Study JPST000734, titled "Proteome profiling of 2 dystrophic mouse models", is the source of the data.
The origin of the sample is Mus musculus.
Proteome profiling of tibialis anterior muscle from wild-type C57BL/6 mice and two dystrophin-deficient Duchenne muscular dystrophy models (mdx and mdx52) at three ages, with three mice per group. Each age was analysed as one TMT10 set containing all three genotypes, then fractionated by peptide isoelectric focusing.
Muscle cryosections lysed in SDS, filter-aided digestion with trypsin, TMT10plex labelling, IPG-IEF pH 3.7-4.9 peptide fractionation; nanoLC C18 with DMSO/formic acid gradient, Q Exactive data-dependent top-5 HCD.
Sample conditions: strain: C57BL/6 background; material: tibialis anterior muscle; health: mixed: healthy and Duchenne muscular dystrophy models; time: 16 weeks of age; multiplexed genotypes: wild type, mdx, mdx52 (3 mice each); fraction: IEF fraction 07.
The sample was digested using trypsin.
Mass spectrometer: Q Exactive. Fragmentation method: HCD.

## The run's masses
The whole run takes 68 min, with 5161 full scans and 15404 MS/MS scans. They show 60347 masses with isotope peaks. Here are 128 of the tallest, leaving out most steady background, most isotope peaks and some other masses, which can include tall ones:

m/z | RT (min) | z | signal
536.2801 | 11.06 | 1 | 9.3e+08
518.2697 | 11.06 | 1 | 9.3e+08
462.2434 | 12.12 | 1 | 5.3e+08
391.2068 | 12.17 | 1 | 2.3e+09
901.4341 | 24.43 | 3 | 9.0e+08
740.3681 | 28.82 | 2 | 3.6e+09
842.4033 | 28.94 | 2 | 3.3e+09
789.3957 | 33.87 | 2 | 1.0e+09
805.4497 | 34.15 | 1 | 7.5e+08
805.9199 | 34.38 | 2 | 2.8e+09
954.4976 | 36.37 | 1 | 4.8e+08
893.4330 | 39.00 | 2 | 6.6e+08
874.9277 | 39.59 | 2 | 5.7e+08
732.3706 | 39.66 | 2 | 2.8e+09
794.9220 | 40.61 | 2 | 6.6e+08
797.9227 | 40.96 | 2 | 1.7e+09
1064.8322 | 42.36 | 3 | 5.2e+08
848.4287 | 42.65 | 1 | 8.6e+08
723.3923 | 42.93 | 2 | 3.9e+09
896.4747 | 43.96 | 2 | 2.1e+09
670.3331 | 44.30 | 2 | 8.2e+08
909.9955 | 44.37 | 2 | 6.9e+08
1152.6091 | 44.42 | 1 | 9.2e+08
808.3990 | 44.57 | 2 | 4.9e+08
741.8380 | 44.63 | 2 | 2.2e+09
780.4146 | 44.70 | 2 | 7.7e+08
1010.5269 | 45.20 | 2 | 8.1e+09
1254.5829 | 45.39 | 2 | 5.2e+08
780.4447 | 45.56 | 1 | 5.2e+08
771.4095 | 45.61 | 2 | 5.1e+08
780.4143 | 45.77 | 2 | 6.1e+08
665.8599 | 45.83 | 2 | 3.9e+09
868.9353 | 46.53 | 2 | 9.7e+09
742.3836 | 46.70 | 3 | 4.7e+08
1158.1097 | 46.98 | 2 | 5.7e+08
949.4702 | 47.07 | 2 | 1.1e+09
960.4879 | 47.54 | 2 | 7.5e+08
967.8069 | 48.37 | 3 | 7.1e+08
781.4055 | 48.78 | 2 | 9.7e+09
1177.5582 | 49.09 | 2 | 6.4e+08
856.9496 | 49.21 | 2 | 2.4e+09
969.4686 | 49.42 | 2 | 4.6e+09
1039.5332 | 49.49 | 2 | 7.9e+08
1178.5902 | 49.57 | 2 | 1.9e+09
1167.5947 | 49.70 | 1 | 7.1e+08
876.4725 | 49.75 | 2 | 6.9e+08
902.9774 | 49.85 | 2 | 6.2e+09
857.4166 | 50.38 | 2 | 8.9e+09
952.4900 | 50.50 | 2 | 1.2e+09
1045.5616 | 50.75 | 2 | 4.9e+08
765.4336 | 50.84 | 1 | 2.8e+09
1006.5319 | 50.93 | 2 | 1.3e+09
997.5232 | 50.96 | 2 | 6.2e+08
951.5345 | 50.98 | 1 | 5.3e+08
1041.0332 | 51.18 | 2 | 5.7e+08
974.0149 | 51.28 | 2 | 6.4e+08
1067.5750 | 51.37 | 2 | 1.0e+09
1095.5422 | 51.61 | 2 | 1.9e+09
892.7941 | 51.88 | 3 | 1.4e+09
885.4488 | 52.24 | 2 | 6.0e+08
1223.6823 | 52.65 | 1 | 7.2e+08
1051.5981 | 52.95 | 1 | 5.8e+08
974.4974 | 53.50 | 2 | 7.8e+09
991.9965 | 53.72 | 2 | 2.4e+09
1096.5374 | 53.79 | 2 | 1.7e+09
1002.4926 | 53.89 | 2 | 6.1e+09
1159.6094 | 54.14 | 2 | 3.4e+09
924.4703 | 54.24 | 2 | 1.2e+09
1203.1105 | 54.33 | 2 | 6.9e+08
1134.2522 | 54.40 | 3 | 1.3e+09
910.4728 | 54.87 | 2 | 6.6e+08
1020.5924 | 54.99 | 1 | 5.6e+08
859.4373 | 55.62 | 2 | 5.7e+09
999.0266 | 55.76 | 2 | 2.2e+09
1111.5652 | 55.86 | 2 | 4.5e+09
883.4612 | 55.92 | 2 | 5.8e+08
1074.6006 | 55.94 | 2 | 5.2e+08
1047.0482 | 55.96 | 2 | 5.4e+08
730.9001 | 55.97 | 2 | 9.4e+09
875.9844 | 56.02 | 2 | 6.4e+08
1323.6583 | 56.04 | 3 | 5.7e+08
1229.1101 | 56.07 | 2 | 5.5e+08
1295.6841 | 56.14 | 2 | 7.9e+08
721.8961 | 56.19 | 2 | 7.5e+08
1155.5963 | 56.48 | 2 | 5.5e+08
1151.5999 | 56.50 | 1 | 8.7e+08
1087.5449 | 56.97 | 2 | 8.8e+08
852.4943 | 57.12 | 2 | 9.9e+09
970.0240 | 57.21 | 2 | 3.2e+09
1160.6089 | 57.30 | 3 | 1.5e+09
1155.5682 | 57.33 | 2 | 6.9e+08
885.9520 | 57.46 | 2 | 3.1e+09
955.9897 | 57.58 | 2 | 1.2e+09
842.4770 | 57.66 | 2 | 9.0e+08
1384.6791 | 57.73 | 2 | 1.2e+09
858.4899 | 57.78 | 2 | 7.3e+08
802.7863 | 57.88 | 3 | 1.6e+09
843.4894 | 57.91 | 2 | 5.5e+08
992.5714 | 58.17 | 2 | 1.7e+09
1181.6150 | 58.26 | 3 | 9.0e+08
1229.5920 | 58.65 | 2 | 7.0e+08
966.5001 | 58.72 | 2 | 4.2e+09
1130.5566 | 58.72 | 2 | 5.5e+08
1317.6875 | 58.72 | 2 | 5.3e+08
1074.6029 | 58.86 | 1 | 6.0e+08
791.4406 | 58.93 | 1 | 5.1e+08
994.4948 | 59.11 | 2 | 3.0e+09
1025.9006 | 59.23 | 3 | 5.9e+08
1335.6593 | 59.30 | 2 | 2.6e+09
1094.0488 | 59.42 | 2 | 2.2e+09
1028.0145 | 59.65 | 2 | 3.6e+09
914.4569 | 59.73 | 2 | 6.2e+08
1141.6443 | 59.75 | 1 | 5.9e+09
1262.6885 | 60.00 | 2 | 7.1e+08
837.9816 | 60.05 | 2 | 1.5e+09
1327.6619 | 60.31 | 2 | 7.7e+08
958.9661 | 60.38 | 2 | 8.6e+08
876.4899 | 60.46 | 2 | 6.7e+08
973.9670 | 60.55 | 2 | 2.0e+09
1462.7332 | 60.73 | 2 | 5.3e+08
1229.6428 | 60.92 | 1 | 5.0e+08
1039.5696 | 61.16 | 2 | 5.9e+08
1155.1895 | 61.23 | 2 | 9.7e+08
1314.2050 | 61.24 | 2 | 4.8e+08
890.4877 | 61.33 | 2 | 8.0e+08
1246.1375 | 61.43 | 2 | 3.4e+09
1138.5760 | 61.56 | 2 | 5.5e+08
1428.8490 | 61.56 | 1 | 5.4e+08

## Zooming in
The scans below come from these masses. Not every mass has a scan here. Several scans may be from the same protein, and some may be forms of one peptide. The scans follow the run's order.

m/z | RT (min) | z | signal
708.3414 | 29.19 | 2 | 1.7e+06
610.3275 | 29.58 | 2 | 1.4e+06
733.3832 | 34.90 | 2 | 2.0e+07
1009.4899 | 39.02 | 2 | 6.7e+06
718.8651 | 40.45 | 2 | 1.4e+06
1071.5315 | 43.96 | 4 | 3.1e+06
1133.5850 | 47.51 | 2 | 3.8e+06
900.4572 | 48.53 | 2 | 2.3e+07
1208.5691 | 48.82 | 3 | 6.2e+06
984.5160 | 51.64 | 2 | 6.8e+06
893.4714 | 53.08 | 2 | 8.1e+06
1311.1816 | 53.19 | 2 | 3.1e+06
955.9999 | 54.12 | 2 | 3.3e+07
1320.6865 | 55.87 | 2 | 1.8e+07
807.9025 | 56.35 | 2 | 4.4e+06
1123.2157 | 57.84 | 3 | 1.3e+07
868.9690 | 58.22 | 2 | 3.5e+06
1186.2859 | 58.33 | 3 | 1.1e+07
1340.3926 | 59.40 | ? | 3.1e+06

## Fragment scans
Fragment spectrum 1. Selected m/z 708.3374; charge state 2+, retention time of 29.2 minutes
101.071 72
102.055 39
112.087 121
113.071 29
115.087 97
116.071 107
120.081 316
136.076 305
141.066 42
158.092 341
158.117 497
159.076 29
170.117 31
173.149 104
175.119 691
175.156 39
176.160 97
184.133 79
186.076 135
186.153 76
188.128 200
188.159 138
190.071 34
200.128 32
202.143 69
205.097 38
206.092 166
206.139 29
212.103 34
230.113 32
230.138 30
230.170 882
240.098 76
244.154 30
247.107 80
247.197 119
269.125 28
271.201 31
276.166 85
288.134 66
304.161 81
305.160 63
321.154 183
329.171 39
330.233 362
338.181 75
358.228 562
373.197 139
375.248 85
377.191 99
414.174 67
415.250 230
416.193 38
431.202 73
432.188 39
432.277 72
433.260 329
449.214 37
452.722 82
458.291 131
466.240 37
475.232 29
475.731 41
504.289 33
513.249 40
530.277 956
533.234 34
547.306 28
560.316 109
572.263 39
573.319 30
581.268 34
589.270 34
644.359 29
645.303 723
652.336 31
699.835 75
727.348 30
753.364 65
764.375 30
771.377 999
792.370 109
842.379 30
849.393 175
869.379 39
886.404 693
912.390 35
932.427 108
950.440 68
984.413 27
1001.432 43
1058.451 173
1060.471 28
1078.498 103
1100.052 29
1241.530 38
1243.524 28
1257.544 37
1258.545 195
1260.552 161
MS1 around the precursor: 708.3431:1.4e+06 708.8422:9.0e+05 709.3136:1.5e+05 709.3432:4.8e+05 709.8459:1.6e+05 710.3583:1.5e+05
Fragment assignments:
ion	m/z
y1 +R	175.119
y2 +Y	338.181
y3 +Q	466.240
y6 +FGT	771.377
y7 +D	886.404
y8 +N[Deamidated]	1001.432
y9 +G	1058.451
b1 +[TMT6plex]-Q	358.228
b2 +G	415.250
b3 +N[Deamidated]	530.277
b4 +D	645.303
b5 +F	792.370
b6 +G	849.393
b7 +T	950.440
b8 +Q	1078.498
y1-NH3	158.092
y2-NH3	321.154
y3-NH3	449.214
y6-H2O	753.364
y6-H2O++	377.191
y7-NH3	869.379
y8-NH3	984.413
b3-NH3	513.249
b7-H2O	932.427
a1	330.233
a5	764.375
internal GT-H2O	141.066
internal GT	159.076
internal FG	205.097
internal TQ-H2O	212.103
internal TQ	230.113
imm(Q)	101.071
imm(R-NH3)	112.087
imm(F)	120.081
imm(Y)	136.076
cleaved tag	230.170
First choice: [TMT6plex]-QGN[Deamidated]DFGTQYR 0.90

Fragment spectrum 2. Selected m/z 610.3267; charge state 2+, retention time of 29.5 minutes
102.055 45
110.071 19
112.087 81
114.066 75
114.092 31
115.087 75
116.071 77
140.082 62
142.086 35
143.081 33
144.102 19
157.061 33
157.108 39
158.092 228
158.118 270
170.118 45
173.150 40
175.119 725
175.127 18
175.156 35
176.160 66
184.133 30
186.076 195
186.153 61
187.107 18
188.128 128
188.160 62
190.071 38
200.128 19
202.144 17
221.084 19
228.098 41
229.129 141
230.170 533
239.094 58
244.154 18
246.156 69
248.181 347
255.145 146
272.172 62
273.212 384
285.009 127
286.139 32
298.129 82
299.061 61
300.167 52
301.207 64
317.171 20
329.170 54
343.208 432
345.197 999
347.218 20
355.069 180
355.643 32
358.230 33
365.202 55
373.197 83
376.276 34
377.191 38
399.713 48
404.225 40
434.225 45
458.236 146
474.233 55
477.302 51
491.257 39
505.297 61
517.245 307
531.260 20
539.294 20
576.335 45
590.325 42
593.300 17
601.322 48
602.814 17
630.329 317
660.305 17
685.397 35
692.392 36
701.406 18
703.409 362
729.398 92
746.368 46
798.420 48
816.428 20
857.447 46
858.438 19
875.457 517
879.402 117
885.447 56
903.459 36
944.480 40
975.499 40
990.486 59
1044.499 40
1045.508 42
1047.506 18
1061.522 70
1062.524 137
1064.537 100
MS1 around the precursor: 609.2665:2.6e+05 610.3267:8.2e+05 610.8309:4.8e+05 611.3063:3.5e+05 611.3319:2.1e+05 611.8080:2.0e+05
Fragment assignments:
ion	m/z
y1 +R	175.119
y2 +A	246.156
y4 +SA	404.225
y5 +S	491.257
y6 +V	590.325
y7 +I	703.409
y9 +GD	875.457
b1 +[TMT6plex]-N[Deamidated]	345.197
b3 +GD	517.245
b4 +I	630.329
b5 +V	729.398
b6 +S	816.428
b7 +S	903.459
y1-H2O	157.108
y1-NH3	158.092
y2-NH3	229.129
y3-NH3	300.167
y5-NH3	474.233
y7-H2O	685.397
y9-H2O	857.447
y9-NH3	858.438
b6-H2O	798.420
b7-H2O	885.447
a5	701.406
precursor-H2O++	601.322
internal AA-CO	115.087
internal AA	143.081
internal VS	187.107
internal GDI	286.139
imm(R-NH3)	112.087
cleaved tag	230.170
First choice: [TMT6plex]-N[Deamidated]GDIVSSAAR 0.99

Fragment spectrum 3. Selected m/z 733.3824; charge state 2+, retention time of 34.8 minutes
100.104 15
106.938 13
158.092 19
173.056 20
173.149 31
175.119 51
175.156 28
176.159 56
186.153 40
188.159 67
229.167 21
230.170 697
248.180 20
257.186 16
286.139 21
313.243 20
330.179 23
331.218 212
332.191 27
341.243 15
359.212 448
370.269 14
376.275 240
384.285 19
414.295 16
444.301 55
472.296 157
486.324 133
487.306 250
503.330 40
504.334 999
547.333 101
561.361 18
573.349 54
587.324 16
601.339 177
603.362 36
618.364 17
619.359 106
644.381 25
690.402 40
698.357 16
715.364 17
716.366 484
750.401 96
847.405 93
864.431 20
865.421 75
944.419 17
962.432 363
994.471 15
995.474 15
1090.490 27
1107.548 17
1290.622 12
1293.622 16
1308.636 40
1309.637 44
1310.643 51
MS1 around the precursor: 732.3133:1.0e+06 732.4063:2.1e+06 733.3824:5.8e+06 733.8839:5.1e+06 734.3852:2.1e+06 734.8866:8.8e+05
Fragment assignments:
ion	m/z
y1 +K[TMT6plex]	376.275
y2 +Q	504.334
y3 +N[Deamidated]	619.359
y4 +M	750.401
y5 +D	865.421
y6 +E	994.471
y7 +L	1107.548
b1 +[TMT6plex]-E	359.212
b2 +L	472.296
b3 +E	601.339
b4 +D	716.366
b5 +M	847.405
b6 +N[Deamidated]	962.432
b7 +Q	1090.490
y2-H2O	486.324
y2-NH3	487.306
b4-H2O	698.357
b6-H2O	944.419
a1	331.218
a2	444.301
a3	573.349
cleaved tag	230.170
y6 isotope	995.474
First choice: [TMT6plex]-ELEDMN[Deamidated]QK[TMT6plex] 0.99

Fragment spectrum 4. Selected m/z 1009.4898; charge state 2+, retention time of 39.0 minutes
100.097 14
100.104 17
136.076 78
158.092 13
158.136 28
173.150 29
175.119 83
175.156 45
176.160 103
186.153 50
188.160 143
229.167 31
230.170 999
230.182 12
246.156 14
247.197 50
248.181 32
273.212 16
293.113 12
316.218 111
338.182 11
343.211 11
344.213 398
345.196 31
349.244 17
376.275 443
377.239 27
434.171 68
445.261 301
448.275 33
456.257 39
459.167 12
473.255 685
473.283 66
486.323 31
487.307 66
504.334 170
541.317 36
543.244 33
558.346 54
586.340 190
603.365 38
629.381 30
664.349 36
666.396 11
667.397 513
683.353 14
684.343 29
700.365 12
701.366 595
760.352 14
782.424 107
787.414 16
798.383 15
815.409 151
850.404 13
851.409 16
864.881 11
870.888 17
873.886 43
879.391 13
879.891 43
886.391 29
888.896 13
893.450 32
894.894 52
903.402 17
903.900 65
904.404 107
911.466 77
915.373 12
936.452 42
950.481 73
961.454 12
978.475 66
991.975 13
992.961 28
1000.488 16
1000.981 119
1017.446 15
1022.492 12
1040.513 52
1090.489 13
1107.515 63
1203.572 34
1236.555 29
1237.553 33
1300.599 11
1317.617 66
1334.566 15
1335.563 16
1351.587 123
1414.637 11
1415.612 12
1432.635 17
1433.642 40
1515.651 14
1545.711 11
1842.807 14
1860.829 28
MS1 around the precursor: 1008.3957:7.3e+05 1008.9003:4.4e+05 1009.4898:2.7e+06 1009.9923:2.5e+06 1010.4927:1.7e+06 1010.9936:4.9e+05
Fragment assignments:
ion	m/z
y1 +K[TMT6plex]	376.275
y2 +Q	504.334
y3 +Y	667.397
y4 +D	782.424
y5 +E	911.466
y6 +E	1040.513
y7 +Y	1203.572
y8 +N	1317.617
y9 +D	1432.635
b1 +[TMT6plex]-N	344.213
b2 +E	473.255
b3 +I	586.340
b4 +D	701.366
b5 +N	815.409
b6 +Y	978.475
b7 +E	1107.515
b8 +E	1236.555
b9 +D	1351.587
y2-H2O	486.323
y2-NH3	487.307
y5-H2O	893.450
y6-H2O	1022.492
y8-NH3	1300.599
y9-H2O	1414.637
y9-NH3	1415.612
b4-H2O	683.353
b4-NH3	684.343
b5-NH3	798.383
b6-NH3	961.454
b7-NH3	1090.489
b9-NH3	1334.566
a1	316.218
a2	445.261
a3	558.346
a5	787.414
a6	950.481
precursor-H2O++	1000.488
precursor-NH3++	1000.981
internal YE	293.113
imm(Y)	136.076
cleaved tag	230.170
b8 isotope	1237.553
b9-NH3 isotope	1335.563
First choice: [TMT6plex]-NEIDNYEEDYQK[TMT6plex] 0.99

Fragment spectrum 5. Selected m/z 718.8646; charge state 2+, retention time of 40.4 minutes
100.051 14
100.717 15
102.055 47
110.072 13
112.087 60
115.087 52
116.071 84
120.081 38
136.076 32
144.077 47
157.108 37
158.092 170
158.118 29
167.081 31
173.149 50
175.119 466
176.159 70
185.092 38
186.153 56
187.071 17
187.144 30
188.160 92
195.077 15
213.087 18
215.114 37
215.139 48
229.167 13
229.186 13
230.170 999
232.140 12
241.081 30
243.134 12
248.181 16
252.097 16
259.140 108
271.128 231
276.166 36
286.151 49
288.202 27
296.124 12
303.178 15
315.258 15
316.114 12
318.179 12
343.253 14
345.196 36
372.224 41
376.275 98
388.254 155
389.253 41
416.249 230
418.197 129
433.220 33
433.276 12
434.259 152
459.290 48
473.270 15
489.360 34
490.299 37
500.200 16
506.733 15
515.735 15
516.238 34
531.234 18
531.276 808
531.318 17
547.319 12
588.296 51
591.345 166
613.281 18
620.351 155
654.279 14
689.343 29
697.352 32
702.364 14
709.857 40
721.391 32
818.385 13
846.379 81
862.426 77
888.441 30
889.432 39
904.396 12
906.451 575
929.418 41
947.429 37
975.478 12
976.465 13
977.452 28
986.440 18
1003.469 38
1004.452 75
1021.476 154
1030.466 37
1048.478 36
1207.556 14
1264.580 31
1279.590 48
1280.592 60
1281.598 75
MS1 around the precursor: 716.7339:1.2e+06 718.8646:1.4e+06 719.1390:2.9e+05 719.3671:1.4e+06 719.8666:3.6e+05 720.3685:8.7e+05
Fragment assignments:
ion	m/z
y1 +R	175.119
y2 +T	276.166
y3 +L	389.253
y4 +T	490.299
y5 +T	591.345
y8 +GQ[Deamidated]E	906.451
y9 +N[Deamidated]	1021.476
b1 +[TMT6plex]-W	416.249
b2 +N[Deamidated]	531.276
b3 +G	588.296
b5 +Q[Deamidated]E	846.379
b6 +T	947.429
b7 +T	1048.478
y1-H2O	157.108
y1-NH3	158.092
y2-NH3	259.140
y3-NH3	372.224
y4-NH3	473.270
y8-H2O	888.441
y8-NH3	889.432
y9-H2O	1003.469
y9-NH3	1004.452
b6-H2O	929.418
b7-H2O	1030.466
a1	388.254
a5	818.385
precursor-H2O++	709.857
internal GQ[Deamidated]	187.071
internal TL-CO	187.144
internal TL	215.139
internal GQ[Deamidated]E	316.114
imm(E)	102.055
imm(R-NH3)	112.087
cleaved tag	230.170
First choice: [TMT6plex]-WN[Deamidated]GQ[Deamidated]ETTLTR 0.99

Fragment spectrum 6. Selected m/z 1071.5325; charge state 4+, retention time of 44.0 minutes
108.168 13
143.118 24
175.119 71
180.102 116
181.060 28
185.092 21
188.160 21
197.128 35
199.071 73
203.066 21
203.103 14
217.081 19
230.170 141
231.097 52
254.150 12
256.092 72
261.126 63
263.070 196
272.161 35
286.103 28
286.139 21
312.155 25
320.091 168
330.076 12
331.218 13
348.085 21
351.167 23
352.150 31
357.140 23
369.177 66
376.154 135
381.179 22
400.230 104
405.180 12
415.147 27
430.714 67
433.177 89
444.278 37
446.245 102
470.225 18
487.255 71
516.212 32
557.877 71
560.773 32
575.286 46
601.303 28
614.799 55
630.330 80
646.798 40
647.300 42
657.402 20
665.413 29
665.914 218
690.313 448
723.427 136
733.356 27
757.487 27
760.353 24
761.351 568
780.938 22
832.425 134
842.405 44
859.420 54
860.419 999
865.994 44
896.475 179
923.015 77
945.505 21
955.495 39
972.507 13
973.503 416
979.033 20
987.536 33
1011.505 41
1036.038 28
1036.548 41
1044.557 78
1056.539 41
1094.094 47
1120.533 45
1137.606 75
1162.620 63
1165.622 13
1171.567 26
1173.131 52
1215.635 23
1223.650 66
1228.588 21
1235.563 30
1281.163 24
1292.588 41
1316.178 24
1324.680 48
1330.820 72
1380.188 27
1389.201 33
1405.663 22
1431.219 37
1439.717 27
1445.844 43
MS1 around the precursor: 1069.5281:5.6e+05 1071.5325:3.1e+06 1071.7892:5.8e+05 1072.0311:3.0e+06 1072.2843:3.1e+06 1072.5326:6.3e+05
Fragment assignments:
ion	m/z
y1 +R	175.119
y3 +PQ	400.230
y4 +K[TMT6plex]	757.487
y5++ +K[TMT6plex]	557.877
y7 +SE	1330.820
y7++	665.914
y7+++	444.278
y8 +D	1445.844
y8++	723.427
y9++ +D	780.938
y11++ +GL	865.994
y12++ +N	923.015
y13++ +E	987.536
y14++ +N	1044.557
y15++ +V	1094.094
y16++ +S	1137.606
y17++ +A	1173.131
y18++ +T	1223.650
y19++ +D	1281.163
y20++ +S	1324.680
y21++ +E	1389.201
y22++ +T	1439.717
b1 +[TMT6plex]-T	331.218
b2 +D	446.245
b3 +E	575.286
b4 +D	690.313
b5 +A	761.351
b6 +V	860.419
b7 +L	973.503
b8 +M[Oxidation]	1120.533
b9 +D	1235.563
b10 +G	1292.588
b11 +L	1405.663
y7-NH3++	657.402
y14-NH3++	1036.038
y20-NH3++	1316.178
y21-H2O++	1380.188
y22-NH3++	1431.219
b6-H2O	842.405
b7-H2O	955.495
b8-CH4SO	1056.539
b9-CH4SO	1171.567
b10-CH4SO	1228.588
a5	733.356
a6	832.425
a7	945.505
internal ES-H2O	199.071
internal SD	203.066
internal TE-CO	203.103
internal ES	217.081
internal TE	231.097
internal GLT-H2O	254.150
internal LM[Oxidation]	261.126
internal M[Oxidation]D	263.070
internal GLT	272.161
internal DAV	286.139
internal M[Oxidation]DG	320.091
internal LM[Oxidation]D	376.154
internal LM[Oxidation]DG	433.177
cleaved tag	230.170
y14-NH3++ isotope	1036.548
First choice: [TMT6plex]-TDEDAVLM[Oxidation]DGLTESDTASVNENGLDDSEK[TMT6plex]K[TMT6plex]PQR 0.99

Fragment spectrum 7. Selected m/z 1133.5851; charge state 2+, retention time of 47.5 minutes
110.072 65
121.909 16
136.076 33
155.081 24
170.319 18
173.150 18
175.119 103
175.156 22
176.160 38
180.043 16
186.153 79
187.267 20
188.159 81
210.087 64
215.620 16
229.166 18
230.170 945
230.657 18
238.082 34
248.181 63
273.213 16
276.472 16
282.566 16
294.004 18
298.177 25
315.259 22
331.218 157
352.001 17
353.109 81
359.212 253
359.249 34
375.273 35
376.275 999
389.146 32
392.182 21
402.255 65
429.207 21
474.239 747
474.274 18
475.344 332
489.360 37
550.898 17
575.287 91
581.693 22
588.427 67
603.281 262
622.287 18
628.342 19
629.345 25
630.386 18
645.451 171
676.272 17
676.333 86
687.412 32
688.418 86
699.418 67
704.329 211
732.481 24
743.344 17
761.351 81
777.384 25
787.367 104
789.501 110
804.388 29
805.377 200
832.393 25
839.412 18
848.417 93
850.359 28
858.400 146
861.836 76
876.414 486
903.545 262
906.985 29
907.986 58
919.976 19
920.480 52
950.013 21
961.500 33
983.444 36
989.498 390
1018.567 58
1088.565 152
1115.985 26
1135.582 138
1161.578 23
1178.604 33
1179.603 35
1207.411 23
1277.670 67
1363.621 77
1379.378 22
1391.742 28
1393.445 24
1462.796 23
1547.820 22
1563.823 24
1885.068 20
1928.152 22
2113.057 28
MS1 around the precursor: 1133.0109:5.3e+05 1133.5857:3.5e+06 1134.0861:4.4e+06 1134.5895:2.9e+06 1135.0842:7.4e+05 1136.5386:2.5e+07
Fragment assignments:
ion	m/z
y1 +K[TMT6plex]	376.275
y2 +V	475.344
y3 +L	588.427
y4 +G	645.451
y5 +S	732.481
y6 +G	789.501
y7 +N	903.545
y8 +D	1018.567
y9 +C[Carbamidomethyl]	1178.604
y10 +V	1277.670
b1 +[TMT6plex]-E	359.212
b2 +D	474.239
b3 +E	603.281
b4 +T	704.329
b5 +T	805.377
b6 +A	876.414
b7 +L	989.498
b8 +V	1088.565
b10 +C[Carbamidomethyl]D	1363.621
y1-NH3	359.249
y9-NH3	1161.578
b5-H2O	787.367
b6-H2O	858.400
a1	331.218
a3	575.287
a4	676.333
a5	777.384
a6	848.417
a7	961.500
cleaved tag	230.170
y9 isotope	1179.603
First choice: [TMT6plex]-EDETTALVC[Carbamidomethyl]DNGSGLVK[TMT6plex] 0.99

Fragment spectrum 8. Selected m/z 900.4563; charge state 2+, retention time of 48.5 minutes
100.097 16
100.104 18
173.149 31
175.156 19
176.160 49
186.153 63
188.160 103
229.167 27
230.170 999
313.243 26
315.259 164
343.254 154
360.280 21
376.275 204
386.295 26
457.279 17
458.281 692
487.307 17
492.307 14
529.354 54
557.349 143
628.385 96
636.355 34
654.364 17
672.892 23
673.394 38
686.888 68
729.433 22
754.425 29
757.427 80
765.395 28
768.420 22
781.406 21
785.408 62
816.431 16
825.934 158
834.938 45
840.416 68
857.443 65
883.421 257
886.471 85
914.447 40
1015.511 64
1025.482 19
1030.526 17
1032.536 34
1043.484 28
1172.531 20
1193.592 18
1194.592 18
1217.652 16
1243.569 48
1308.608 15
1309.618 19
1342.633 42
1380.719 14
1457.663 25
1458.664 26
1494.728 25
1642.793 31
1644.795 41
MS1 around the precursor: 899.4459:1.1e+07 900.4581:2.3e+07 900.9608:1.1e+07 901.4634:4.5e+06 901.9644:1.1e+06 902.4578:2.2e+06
Fragment assignments:
ion	m/z
y4	785.408
y5 +E	914.447
y6 +E	1043.484
y7 +E	1172.531
y8 +A	1243.569
y9 +V	1342.633
y10 +D	1457.663
b1 +[TMT6plex]-I	343.254
b2 +D	458.281
b3 +V	557.349
b4 +A	628.385
b5 +E	757.427
b6 +E	886.471
b7 +E	1015.511
b8++ +K[TMT6plex]	686.888
b9++ +Y	768.420
b10++ +D	825.934
y6-H2O	1025.482
a1	315.259
a3	529.354
a5	729.433
internal EK[TMT6plex]	487.307
internal K[TMT6plex]YD	636.355
internal EK[TMT6plex]YD	765.395
cleaved tag	230.170
y10 isotope	1458.664
First choice: [TMT6plex]-IDVAEEEK[TMT6plex]YDM 0.99

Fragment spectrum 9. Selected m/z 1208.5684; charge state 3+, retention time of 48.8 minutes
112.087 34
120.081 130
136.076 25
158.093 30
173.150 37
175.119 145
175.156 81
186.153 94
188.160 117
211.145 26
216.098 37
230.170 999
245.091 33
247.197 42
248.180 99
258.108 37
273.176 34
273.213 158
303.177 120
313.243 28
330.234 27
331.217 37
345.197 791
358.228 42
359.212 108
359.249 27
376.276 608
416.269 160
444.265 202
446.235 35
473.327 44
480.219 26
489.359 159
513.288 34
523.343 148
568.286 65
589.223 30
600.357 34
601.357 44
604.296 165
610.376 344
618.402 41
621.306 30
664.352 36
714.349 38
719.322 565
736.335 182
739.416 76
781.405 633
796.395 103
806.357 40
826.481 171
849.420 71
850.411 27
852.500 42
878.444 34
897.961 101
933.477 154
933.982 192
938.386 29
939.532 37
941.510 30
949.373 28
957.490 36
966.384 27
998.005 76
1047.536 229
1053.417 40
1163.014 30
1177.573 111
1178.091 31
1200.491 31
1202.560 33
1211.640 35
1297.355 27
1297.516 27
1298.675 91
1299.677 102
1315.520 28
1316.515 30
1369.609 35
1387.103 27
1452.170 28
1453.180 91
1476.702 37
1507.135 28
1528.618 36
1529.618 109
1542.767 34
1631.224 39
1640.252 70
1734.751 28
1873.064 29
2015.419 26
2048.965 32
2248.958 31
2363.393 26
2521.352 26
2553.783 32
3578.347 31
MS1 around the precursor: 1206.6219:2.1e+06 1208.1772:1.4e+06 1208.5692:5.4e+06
Fragment assignments:
ion	m/z
y1 +K[TMT6plex]	376.276
y2 +F	523.343
y3 +S	610.376
y4 +E	739.416
y5 +L	852.500
y6 +S	939.532
y9 +SGQ	1211.640
y10 +S	1298.675
y14++	897.961
y15++ +A	933.477
y16++ +E	998.005
y17++ +V	1047.536
b1 +[TMT6plex]-D	345.197
b2 +V	444.265
b3 +C[Carbamidomethyl]	604.296
b4 +D	719.322
b5 +S	806.357
b6 +C[Carbamidomethyl]	966.384
b7 +S	1053.417
b8 +F	1200.491
b11 +NVD	1528.618
y1-NH3	359.249
a2	416.269
a6	938.386
internal QS	216.098
imm(R-NH3)	112.087
imm(F)	120.081
cleaved tag	230.170
y15++ isotope	933.982
y10 isotope	1299.677
b11 isotope	1529.618
First choice: [TMT6plex]-DVC[Carbamidomethyl]DSC[Carbamidomethyl]SFNVDVEAPRQDSSGQSLESFK[TMT6plex] selected as M+2 0.65; or [TMT6plex]-DVC[Carbamidomethyl]DSC[Carbamidomethyl]SFN[Deamidated]VDVEAPRQDSSGQSLESFK[TMT6plex] selected as M+1 0.30
A deamidated peptide is hard to tell from a heavier isotope of the unmodified one.

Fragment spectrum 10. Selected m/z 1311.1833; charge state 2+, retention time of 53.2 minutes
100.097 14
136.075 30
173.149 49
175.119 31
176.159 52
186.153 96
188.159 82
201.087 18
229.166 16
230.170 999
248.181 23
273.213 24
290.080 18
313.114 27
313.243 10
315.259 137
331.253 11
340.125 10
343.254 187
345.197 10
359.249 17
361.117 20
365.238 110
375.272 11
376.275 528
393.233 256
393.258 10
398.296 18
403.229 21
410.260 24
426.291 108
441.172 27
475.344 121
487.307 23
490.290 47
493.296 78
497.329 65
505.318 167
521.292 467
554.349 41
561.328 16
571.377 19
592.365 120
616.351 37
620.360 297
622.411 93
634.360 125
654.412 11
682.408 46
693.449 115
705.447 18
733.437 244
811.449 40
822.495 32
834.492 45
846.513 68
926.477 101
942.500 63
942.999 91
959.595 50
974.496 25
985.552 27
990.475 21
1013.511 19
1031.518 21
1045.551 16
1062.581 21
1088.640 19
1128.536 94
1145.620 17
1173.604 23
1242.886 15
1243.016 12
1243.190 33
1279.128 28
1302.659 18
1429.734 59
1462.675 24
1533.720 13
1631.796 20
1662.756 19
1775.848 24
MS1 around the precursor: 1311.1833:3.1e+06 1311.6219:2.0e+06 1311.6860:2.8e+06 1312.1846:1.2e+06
Fragment assignments:
ion	m/z
y1 +K[TMT6plex]	376.275
y2 +E	505.318
y3 +E	634.360
y5 +IV	846.513
y6 +L	959.595
y7 +E	1088.640
b1 +[TMT6plex]-Y	393.233
b2 +Q	521.292
b3 +V	620.360
b4 +I	733.437
b5 +T	834.492
b8 +N[Ammonia-loss]GG	1045.551
b9 +Q	1173.604
b11 +C[Carbamidomethyl]E	1462.675
b12 +A	1533.720
b13 +E	1662.756
b14 +L	1775.848
y1-NH3	359.249
y2-H2O	487.307
y3-H2O	616.351
a1	365.238
a2	493.296
a3	592.365
a4	705.447
a9	1145.620
precursor-NH3++	1302.659
internal EA	201.087
internal C[Carbamidomethyl]E	290.080
internal TN[Ammonia-loss]GG	313.114
internal N[Ammonia-loss]GGQ	340.125
internal C[Carbamidomethyl]EA	361.117
imm(Y)	136.075
cleaved tag	230.170
First choice: [TMT6plex]-YQVITN[Ammonia-loss]GGQC[Carbamidomethyl]EAELIVEEK[TMT6plex] 0.40; or [TMT6plex]-YQVITNGGQ[Ammonia-loss]C[Carbamidomethyl]EAELIVEEK[TMT6plex] 0.30; or anything else 0.30
Same sequence; the site is what is uncertain.

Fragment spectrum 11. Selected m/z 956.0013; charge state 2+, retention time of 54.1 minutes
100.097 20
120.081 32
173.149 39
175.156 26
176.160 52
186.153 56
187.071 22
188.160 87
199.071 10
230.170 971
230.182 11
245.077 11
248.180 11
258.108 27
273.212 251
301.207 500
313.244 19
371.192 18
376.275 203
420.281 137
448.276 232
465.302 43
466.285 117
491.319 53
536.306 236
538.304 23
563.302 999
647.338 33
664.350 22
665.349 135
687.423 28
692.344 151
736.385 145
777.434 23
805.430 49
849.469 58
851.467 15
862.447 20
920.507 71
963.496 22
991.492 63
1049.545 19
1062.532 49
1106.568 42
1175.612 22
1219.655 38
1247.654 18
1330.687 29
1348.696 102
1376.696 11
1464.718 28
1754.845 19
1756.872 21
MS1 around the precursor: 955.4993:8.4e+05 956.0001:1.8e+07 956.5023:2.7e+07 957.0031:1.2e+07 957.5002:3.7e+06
Fragment assignments:
ion	m/z
y1 +K[TMT6plex]	376.275
y2 +C[Carbamidomethyl]	536.306
y3 +E	665.349
y4 +A	736.385
y5 +L	849.469
y6 +A	920.507
y7 +E	1049.545
y8 +G	1106.568
y9 +L	1219.655
y10 +E	1348.696
b1 +[TMT6plex]-A	301.207
b2 +F	448.276
b3 +N[Deamidated]	563.302
b4 +E	692.344
b5 +L	805.430
b6 +G	862.447
b7 +E	991.492
b8 +A	1062.532
b9 +L	1175.612
y3-H2O	647.338
y10-H2O	1330.687
a1	273.212
a2	420.281
a4	664.350
a5	777.434
a7	963.496
internal GE	187.071
internal N[Deamidated]E	245.077
internal GEA	258.108
internal LGEA	371.192
imm(F)	120.081
cleaved tag	230.170
First choice: [TMT6plex]-AFN[Deamidated]ELGEALAEC[Carbamidomethyl]K[TMT6plex] 0.99

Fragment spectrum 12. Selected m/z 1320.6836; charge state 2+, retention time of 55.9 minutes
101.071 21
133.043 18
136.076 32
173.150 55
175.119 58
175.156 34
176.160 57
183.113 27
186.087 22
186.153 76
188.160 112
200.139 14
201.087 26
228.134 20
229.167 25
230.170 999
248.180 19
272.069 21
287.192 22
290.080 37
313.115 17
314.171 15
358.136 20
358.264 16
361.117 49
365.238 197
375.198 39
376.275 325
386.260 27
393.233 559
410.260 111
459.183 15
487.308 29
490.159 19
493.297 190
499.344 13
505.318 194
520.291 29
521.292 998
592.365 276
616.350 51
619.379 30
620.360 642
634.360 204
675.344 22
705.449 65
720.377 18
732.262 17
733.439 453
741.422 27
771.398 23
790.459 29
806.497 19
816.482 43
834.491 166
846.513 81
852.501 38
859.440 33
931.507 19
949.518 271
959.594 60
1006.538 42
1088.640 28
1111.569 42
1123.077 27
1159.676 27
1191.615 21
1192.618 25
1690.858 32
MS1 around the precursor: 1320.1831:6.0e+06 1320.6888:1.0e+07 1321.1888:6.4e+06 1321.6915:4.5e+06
Fragment assignments:
ion	m/z
y1 +K[TMT6plex]	376.275
y2 +E	505.318
y3 +E	634.360
y5 +IV	846.513
y6 +L	959.594
y7 +E	1088.640
y8 +A	1159.676
y13	1690.858
b1 +[TMT6plex]-Y	393.233
b2 +Q	521.292
b3 +V	620.360
b4 +I	733.439
b5 +T	834.491
b6 +N[Deamidated]	949.518
b7 +G	1006.538
b9 +GQ	1191.615
y1-H2O	358.264
y2-H2O	487.308
y3-H2O	616.350
b5-H2O	816.482
b6-H2O	931.507
a1	365.238
a2	493.297
a3	592.365
a4	705.449
a5	806.497
internal GQ	186.087
internal QV-CO	200.139
internal EA	201.087
internal QV	228.134
internal C[Carbamidomethyl]E-H2O	272.069
internal C[Carbamidomethyl]E	290.080
internal AEL	314.171
internal N[Deamidated]GGQ	358.136
internal C[Carbamidomethyl]EA	361.117
internal C[Carbamidomethyl]EAE	490.159
imm(Q)	101.071
imm(C(cam))	133.043
imm(Y)	136.076
cleaved tag	230.170
b9 isotope	1192.618
First choice: [TMT6plex]-YQVITN[Deamidated]GGQC[Carbamidomethyl]EAELIVEEK[TMT6plex] selected as M+1 0.90

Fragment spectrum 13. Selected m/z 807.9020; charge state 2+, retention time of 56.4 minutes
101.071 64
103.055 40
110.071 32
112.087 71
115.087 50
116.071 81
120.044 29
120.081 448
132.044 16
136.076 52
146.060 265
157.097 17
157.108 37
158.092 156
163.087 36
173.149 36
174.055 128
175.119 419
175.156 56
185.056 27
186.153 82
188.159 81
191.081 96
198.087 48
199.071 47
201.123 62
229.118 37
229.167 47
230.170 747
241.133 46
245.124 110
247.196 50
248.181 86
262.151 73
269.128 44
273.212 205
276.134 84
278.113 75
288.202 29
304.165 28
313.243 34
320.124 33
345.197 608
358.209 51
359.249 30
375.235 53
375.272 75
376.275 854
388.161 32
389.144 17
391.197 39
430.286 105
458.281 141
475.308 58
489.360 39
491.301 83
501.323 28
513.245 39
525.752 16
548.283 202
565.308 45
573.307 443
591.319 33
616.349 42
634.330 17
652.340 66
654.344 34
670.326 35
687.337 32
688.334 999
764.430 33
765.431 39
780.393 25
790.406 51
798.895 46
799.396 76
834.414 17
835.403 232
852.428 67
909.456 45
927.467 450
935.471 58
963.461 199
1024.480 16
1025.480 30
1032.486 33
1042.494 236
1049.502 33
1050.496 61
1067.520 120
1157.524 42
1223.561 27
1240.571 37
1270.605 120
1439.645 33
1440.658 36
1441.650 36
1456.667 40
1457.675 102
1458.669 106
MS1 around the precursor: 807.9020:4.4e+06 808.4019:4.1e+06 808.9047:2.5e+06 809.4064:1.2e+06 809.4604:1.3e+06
Fragment assignments:
ion	m/z
y1 +R	175.119
y2 +S	262.151
y3 +L	375.235
y4 +W[Trp->Kynurenin]	565.308
y5 +S	652.340
y6 +Q	780.393
y7 +F	927.467
y8 +D	1042.494
y9 +D	1157.524
y10 +L	1270.605
b1 +[TMT6plex]-D	345.197
b2 +L	458.281
b3 +D	573.307
b4 +D	688.334
b5 +F	835.403
b6 +Q	963.461
b7 +S	1050.496
b8 +W[Trp->Kynurenin]	1240.571
y1-H2O	157.108
y1-NH3	158.092
y2-NH3	245.124
y3-NH3	358.209
y4-NH3	548.283
y5-H2O	634.330
y7-H2O	909.456
y8-H2O	1024.480
b4-H2O	670.326
b7-H2O	1032.486
a2	430.286
a6	935.471
precursor-H2O++	798.895
internal LS	201.123
internal LD	229.118
internal FQ	276.134
internal SW[Trp->Kynurenin]	278.113
internal W[Trp->Kynurenin]L	304.165
internal SW[Trp->Kynurenin]L	391.197
imm(Q)	101.071
imm(R-NH3)	112.087
imm(F)	120.081
cleaved tag	230.170
precursor-H2O++ isotope	799.396
First choice: [TMT6plex]-DLDDFQSW[Trp->Kynurenin]LSR 0.90

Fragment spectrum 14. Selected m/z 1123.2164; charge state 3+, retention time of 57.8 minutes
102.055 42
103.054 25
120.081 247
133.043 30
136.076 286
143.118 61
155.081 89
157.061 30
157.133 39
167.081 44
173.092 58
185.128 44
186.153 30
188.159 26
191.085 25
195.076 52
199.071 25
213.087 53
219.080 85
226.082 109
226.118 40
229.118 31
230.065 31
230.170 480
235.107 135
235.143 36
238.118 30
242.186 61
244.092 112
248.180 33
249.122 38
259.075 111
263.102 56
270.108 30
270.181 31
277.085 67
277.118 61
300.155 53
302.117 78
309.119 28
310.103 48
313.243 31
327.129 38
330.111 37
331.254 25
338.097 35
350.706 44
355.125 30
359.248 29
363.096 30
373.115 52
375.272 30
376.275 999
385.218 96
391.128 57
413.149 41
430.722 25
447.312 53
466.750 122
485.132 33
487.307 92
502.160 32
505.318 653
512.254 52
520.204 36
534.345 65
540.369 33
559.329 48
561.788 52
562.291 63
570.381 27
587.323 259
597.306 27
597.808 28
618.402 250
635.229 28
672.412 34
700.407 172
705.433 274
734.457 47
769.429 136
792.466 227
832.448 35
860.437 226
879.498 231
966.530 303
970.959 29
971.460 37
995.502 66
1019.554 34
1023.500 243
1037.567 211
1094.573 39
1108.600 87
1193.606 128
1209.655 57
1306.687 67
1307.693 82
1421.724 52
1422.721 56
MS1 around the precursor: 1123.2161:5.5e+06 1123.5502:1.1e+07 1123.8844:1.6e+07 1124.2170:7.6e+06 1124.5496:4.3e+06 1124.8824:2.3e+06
Fragment assignments:
ion	m/z
y1 +K[TMT6plex]	376.275
y2 +E	505.318
y3 +L	618.402
y4 +S	705.433
y5 +S	792.466
y6 +S	879.498
y7 +S	966.530
y8 +A	1037.567
y9 +A	1108.600
y10 +T	1209.655
b2 +[TMT6plex]-EK[Succinyl]	587.323
b3 +L	700.407
b3++	350.706
b4 +C[Carbamidomethyl]	860.437
b4++	430.722
b5 +Y	1023.500
b5++	512.254
b6++ +V	561.788
b7 +A	1193.606
b7++	597.306
b8 +L	1306.687
b9 +D	1421.724
b13++	970.959
y1-NH3	359.248
y2-H2O	487.307
y8-H2O	1019.554
a2	559.329
a3	672.412
a4	832.448
a5	995.502
internal AT-H2O	155.081
internal AL-CO	157.133
internal AT	173.092
internal AL	185.128
internal M[Oxidation]A-CO	191.085
internal M[Oxidation]A	219.080
internal EN-H2O	226.082
internal LD	229.118
internal DF-CO	235.107
internal EN	244.092
internal FE-CO	249.122
internal EM[Oxidation]-H2O	259.075
internal DF	263.102
internal EM[Oxidation]	277.085
internal FE	277.118
internal ALD	300.155
internal NEM[Oxidation]-H2O	373.115
internal NEM[Oxidation]	391.128
internal FENE	520.204
imm(E)	102.055
imm(F)	120.081
imm(C(cam))	133.043
imm(Y)	136.076
cleaved tag	230.170
b6++ isotope	562.291
b7++ isotope	597.808
b13++ isotope	971.460
b8 isotope	1307.693
b9 isotope	1422.721
First choice: [TMT6plex]-EK[Succinyl]LC[Carbamidomethyl]YVALDFENEM[Oxidation]ATAASSSSLEK[TMT6plex] 0.90

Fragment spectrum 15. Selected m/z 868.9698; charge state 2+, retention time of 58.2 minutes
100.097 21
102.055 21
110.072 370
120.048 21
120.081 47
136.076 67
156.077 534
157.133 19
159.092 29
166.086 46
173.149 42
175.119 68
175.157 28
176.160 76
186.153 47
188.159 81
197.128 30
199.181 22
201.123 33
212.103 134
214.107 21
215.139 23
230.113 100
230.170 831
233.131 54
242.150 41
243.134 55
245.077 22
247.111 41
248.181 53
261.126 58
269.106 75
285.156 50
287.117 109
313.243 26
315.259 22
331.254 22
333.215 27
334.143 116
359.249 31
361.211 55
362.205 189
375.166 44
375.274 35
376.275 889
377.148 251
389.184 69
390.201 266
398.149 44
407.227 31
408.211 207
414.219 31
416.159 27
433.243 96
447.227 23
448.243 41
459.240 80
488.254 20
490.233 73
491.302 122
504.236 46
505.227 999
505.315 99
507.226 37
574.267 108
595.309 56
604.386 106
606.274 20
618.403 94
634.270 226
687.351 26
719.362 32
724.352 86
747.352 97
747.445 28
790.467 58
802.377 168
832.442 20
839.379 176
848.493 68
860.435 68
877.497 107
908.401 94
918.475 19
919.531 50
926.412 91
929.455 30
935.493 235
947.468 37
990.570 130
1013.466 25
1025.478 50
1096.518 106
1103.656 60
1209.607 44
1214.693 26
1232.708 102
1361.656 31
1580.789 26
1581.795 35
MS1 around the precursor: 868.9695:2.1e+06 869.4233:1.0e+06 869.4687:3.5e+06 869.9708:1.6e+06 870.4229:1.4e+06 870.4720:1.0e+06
Fragment assignments:
ion	m/z
y1 +K[TMT6plex]	376.275
y2 +D	491.302
y3 +L	604.386
y4 +W	790.467
y5 +S	877.497
y7 +II	1103.656
y8 +E	1232.708
b1 +[TMT6plex]-C[Carbamidomethyl]	390.201
b2 +N[Deamidated]	505.227
b3 +E	634.270
b4 +I	747.352
b5 +I	860.435
b6 +S	947.468
b9 +WLD	1361.656
y1-NH3	359.249
y8-H2O	1214.693
b6-H2O	929.455
a1	362.205
a3	606.274
a4	719.362
a5	832.442
imm(E)	102.055
imm(W)	159.092
cleaved tag	230.170
First choice: [TMT6plex]-C[Carbamidomethyl]N[Deamidated]EIISWLDK[TMT6plex] 0.99

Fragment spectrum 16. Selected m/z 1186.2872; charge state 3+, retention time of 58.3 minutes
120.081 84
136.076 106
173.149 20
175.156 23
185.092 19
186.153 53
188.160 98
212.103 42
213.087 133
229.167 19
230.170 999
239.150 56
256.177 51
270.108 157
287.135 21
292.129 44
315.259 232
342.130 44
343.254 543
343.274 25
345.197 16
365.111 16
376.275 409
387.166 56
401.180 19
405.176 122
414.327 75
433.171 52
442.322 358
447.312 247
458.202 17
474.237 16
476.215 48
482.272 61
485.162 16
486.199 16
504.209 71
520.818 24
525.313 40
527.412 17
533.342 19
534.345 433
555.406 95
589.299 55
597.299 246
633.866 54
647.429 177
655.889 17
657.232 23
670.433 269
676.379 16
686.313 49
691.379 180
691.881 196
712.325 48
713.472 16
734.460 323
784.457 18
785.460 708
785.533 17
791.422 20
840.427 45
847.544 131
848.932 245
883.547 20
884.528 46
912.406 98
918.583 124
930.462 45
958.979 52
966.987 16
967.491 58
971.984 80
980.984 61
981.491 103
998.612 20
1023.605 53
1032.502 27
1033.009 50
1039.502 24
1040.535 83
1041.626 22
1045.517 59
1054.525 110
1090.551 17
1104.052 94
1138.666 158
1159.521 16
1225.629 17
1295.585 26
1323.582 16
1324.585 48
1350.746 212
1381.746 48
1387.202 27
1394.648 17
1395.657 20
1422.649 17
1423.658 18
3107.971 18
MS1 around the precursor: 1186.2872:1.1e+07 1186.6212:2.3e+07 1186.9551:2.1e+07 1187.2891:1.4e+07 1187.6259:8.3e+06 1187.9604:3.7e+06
Fragment assignments:
ion	m/z
y1 +K[TMT6plex]	376.275
y2 +A	447.312
y3 +S	534.345
y4 +L	647.429
y5 +S	734.460
y6 +L	847.544
y7 +A	918.583
y9 +GY	1138.666
y11 +PD	1350.746
b1 +[TMT6plex]-L	343.254
b2 +V	442.322
b3 +I	555.406
b4 +D	670.433
b5 +D	785.460
b6 +V	884.528
b7++ +R	520.818
b9++ +PE	633.866
b10 +D	1381.746
b10++	691.379
b12++ +E[Methyl]G	791.422
b13++ +D	848.932
b14++ +Y	930.462
b15++ +T	980.984
b16++ +F	1054.525
b17++ +V	1104.052
b7-NH3	1023.605
b15-H2O++	971.984
b16-H2O++	1045.517
a1	315.259
a2	414.327
a3	527.412
internal PD-CO	185.092
internal PD	213.087
internal VR	256.177
internal PDG	270.108
internal GYA	292.129
internal PED	342.130
internal PDGY	433.171
internal VRPE	482.272
internal PDGYA	504.209
internal PEDE[Methyl]GD	657.232
imm(F)	120.081
imm(Y)	136.076
cleaved tag	230.170
b10++ isotope	691.881
b15++ isotope	981.491
First choice: [TMT6plex]-LVIDDVRPEDE[Methyl]GDYTFVPDGYALSLSAK[TMT6plex] 0.85; or anything else 0.15

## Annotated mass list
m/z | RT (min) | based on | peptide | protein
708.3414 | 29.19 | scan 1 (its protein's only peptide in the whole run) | [TMT6plex]-QGN[Deamidated]DFGTQYR | Msra (rests on one peptide)
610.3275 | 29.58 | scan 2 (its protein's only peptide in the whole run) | [TMT6plex]-N[Deamidated]GDIVSSAAR | F13b (rests on one peptide)
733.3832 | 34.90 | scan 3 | [TMT6plex]-ELEDMN[Deamidated]QK[TMT6plex] | Tnni2
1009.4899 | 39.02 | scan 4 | [TMT6plex]-NEIDNYEEDYQK[TMT6plex] | Sptbn1
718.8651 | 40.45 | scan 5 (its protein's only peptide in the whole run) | [TMT6plex]-WN[Deamidated]GQ[Deamidated]ETTLTR | Fabp3 (rests on one peptide)
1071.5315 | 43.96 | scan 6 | [TMT6plex]-TDEDAVLM[Oxidation]DGLTESDTASVNENGLDDSEK[TMT6plex]K[TMT6plex]PQR | Fxr1
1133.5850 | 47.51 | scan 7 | [TMT6plex]-EDETTALVC[Carbamidomethyl]DNGSGLVK[TMT6plex] | Acta1
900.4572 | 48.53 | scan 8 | [TMT6plex]-IDVAEEEK[TMT6plex]YDM | Tnni2
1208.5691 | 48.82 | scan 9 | [TMT6plex]-DVC[Carbamidomethyl]DSC[Carbamidomethyl]SFNVDVEAPRQDSSGQSLESFK[TMT6plex] selected as M+2 (uncertain) | Mybpc2
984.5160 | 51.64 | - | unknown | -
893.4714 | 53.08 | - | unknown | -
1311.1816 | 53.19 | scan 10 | [TMT6plex]-YQVITN[Ammonia-loss]GGQC[Carbamidomethyl]EAELIVEEK[TMT6plex] (only a guess) | Mybpc2, if the peptide is right
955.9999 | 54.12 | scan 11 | [TMT6plex]-AFN[Deamidated]ELGEALAEC[Carbamidomethyl]K[TMT6plex] | Mybpc2
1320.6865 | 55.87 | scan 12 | [TMT6plex]-YQVITN[Deamidated]GGQC[Carbamidomethyl]EAELIVEEK[TMT6plex] selected as M+1 | Mybpc2
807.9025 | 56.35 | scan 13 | [TMT6plex]-DLDDFQSW[Trp->Kynurenin]LSR | Sptbn1
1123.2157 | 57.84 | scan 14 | [TMT6plex]-EK[Succinyl]LC[Carbamidomethyl]YVALDFENEM[Oxidation]ATAASSSSLEK[TMT6plex] | Acta1 (or a close relative)
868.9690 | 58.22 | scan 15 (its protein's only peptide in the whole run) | [TMT6plex]-C[Carbamidomethyl]N[Deamidated]EIISWLDK[TMT6plex] | Hspa8 (rests on one peptide)
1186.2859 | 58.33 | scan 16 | [TMT6plex]-LVIDDVRPEDE[Methyl]GDYTFVPDGYALSLSAK[TMT6plex] | Mybpc2
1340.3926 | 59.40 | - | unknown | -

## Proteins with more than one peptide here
- Scans 3 and 8: 2 peptides of Troponin I, fast skeletal muscle (Tnni2, P13412). These scans cover residues 72-82 and 92-99 of its 182 residues.
- Scans 4 and 13: 2 peptides of Spectrin beta chain, non-erythrocytic 1 (Sptbn1, Q62261). These scans cover residues 1070-1080 and 1109-1120 of its 2363 residues.
- Scans 7 and 14: 2 peptides of Actin, alpha skeletal muscle (Acta1, P68134). These scans cover residues 4-20 and 216-240 of its 377 residues. 1 of the peptides could also come from a close relative.
- Scans 9, 11, 12 and 16: 4 peptides of Myosin-binding protein C, fast-type (Mybpc2, Q5XKE0). These scans cover residues 138-165, 414-432, 490-517 and 1117-1129 of its 1136 residues. Scan 10 may belong here too.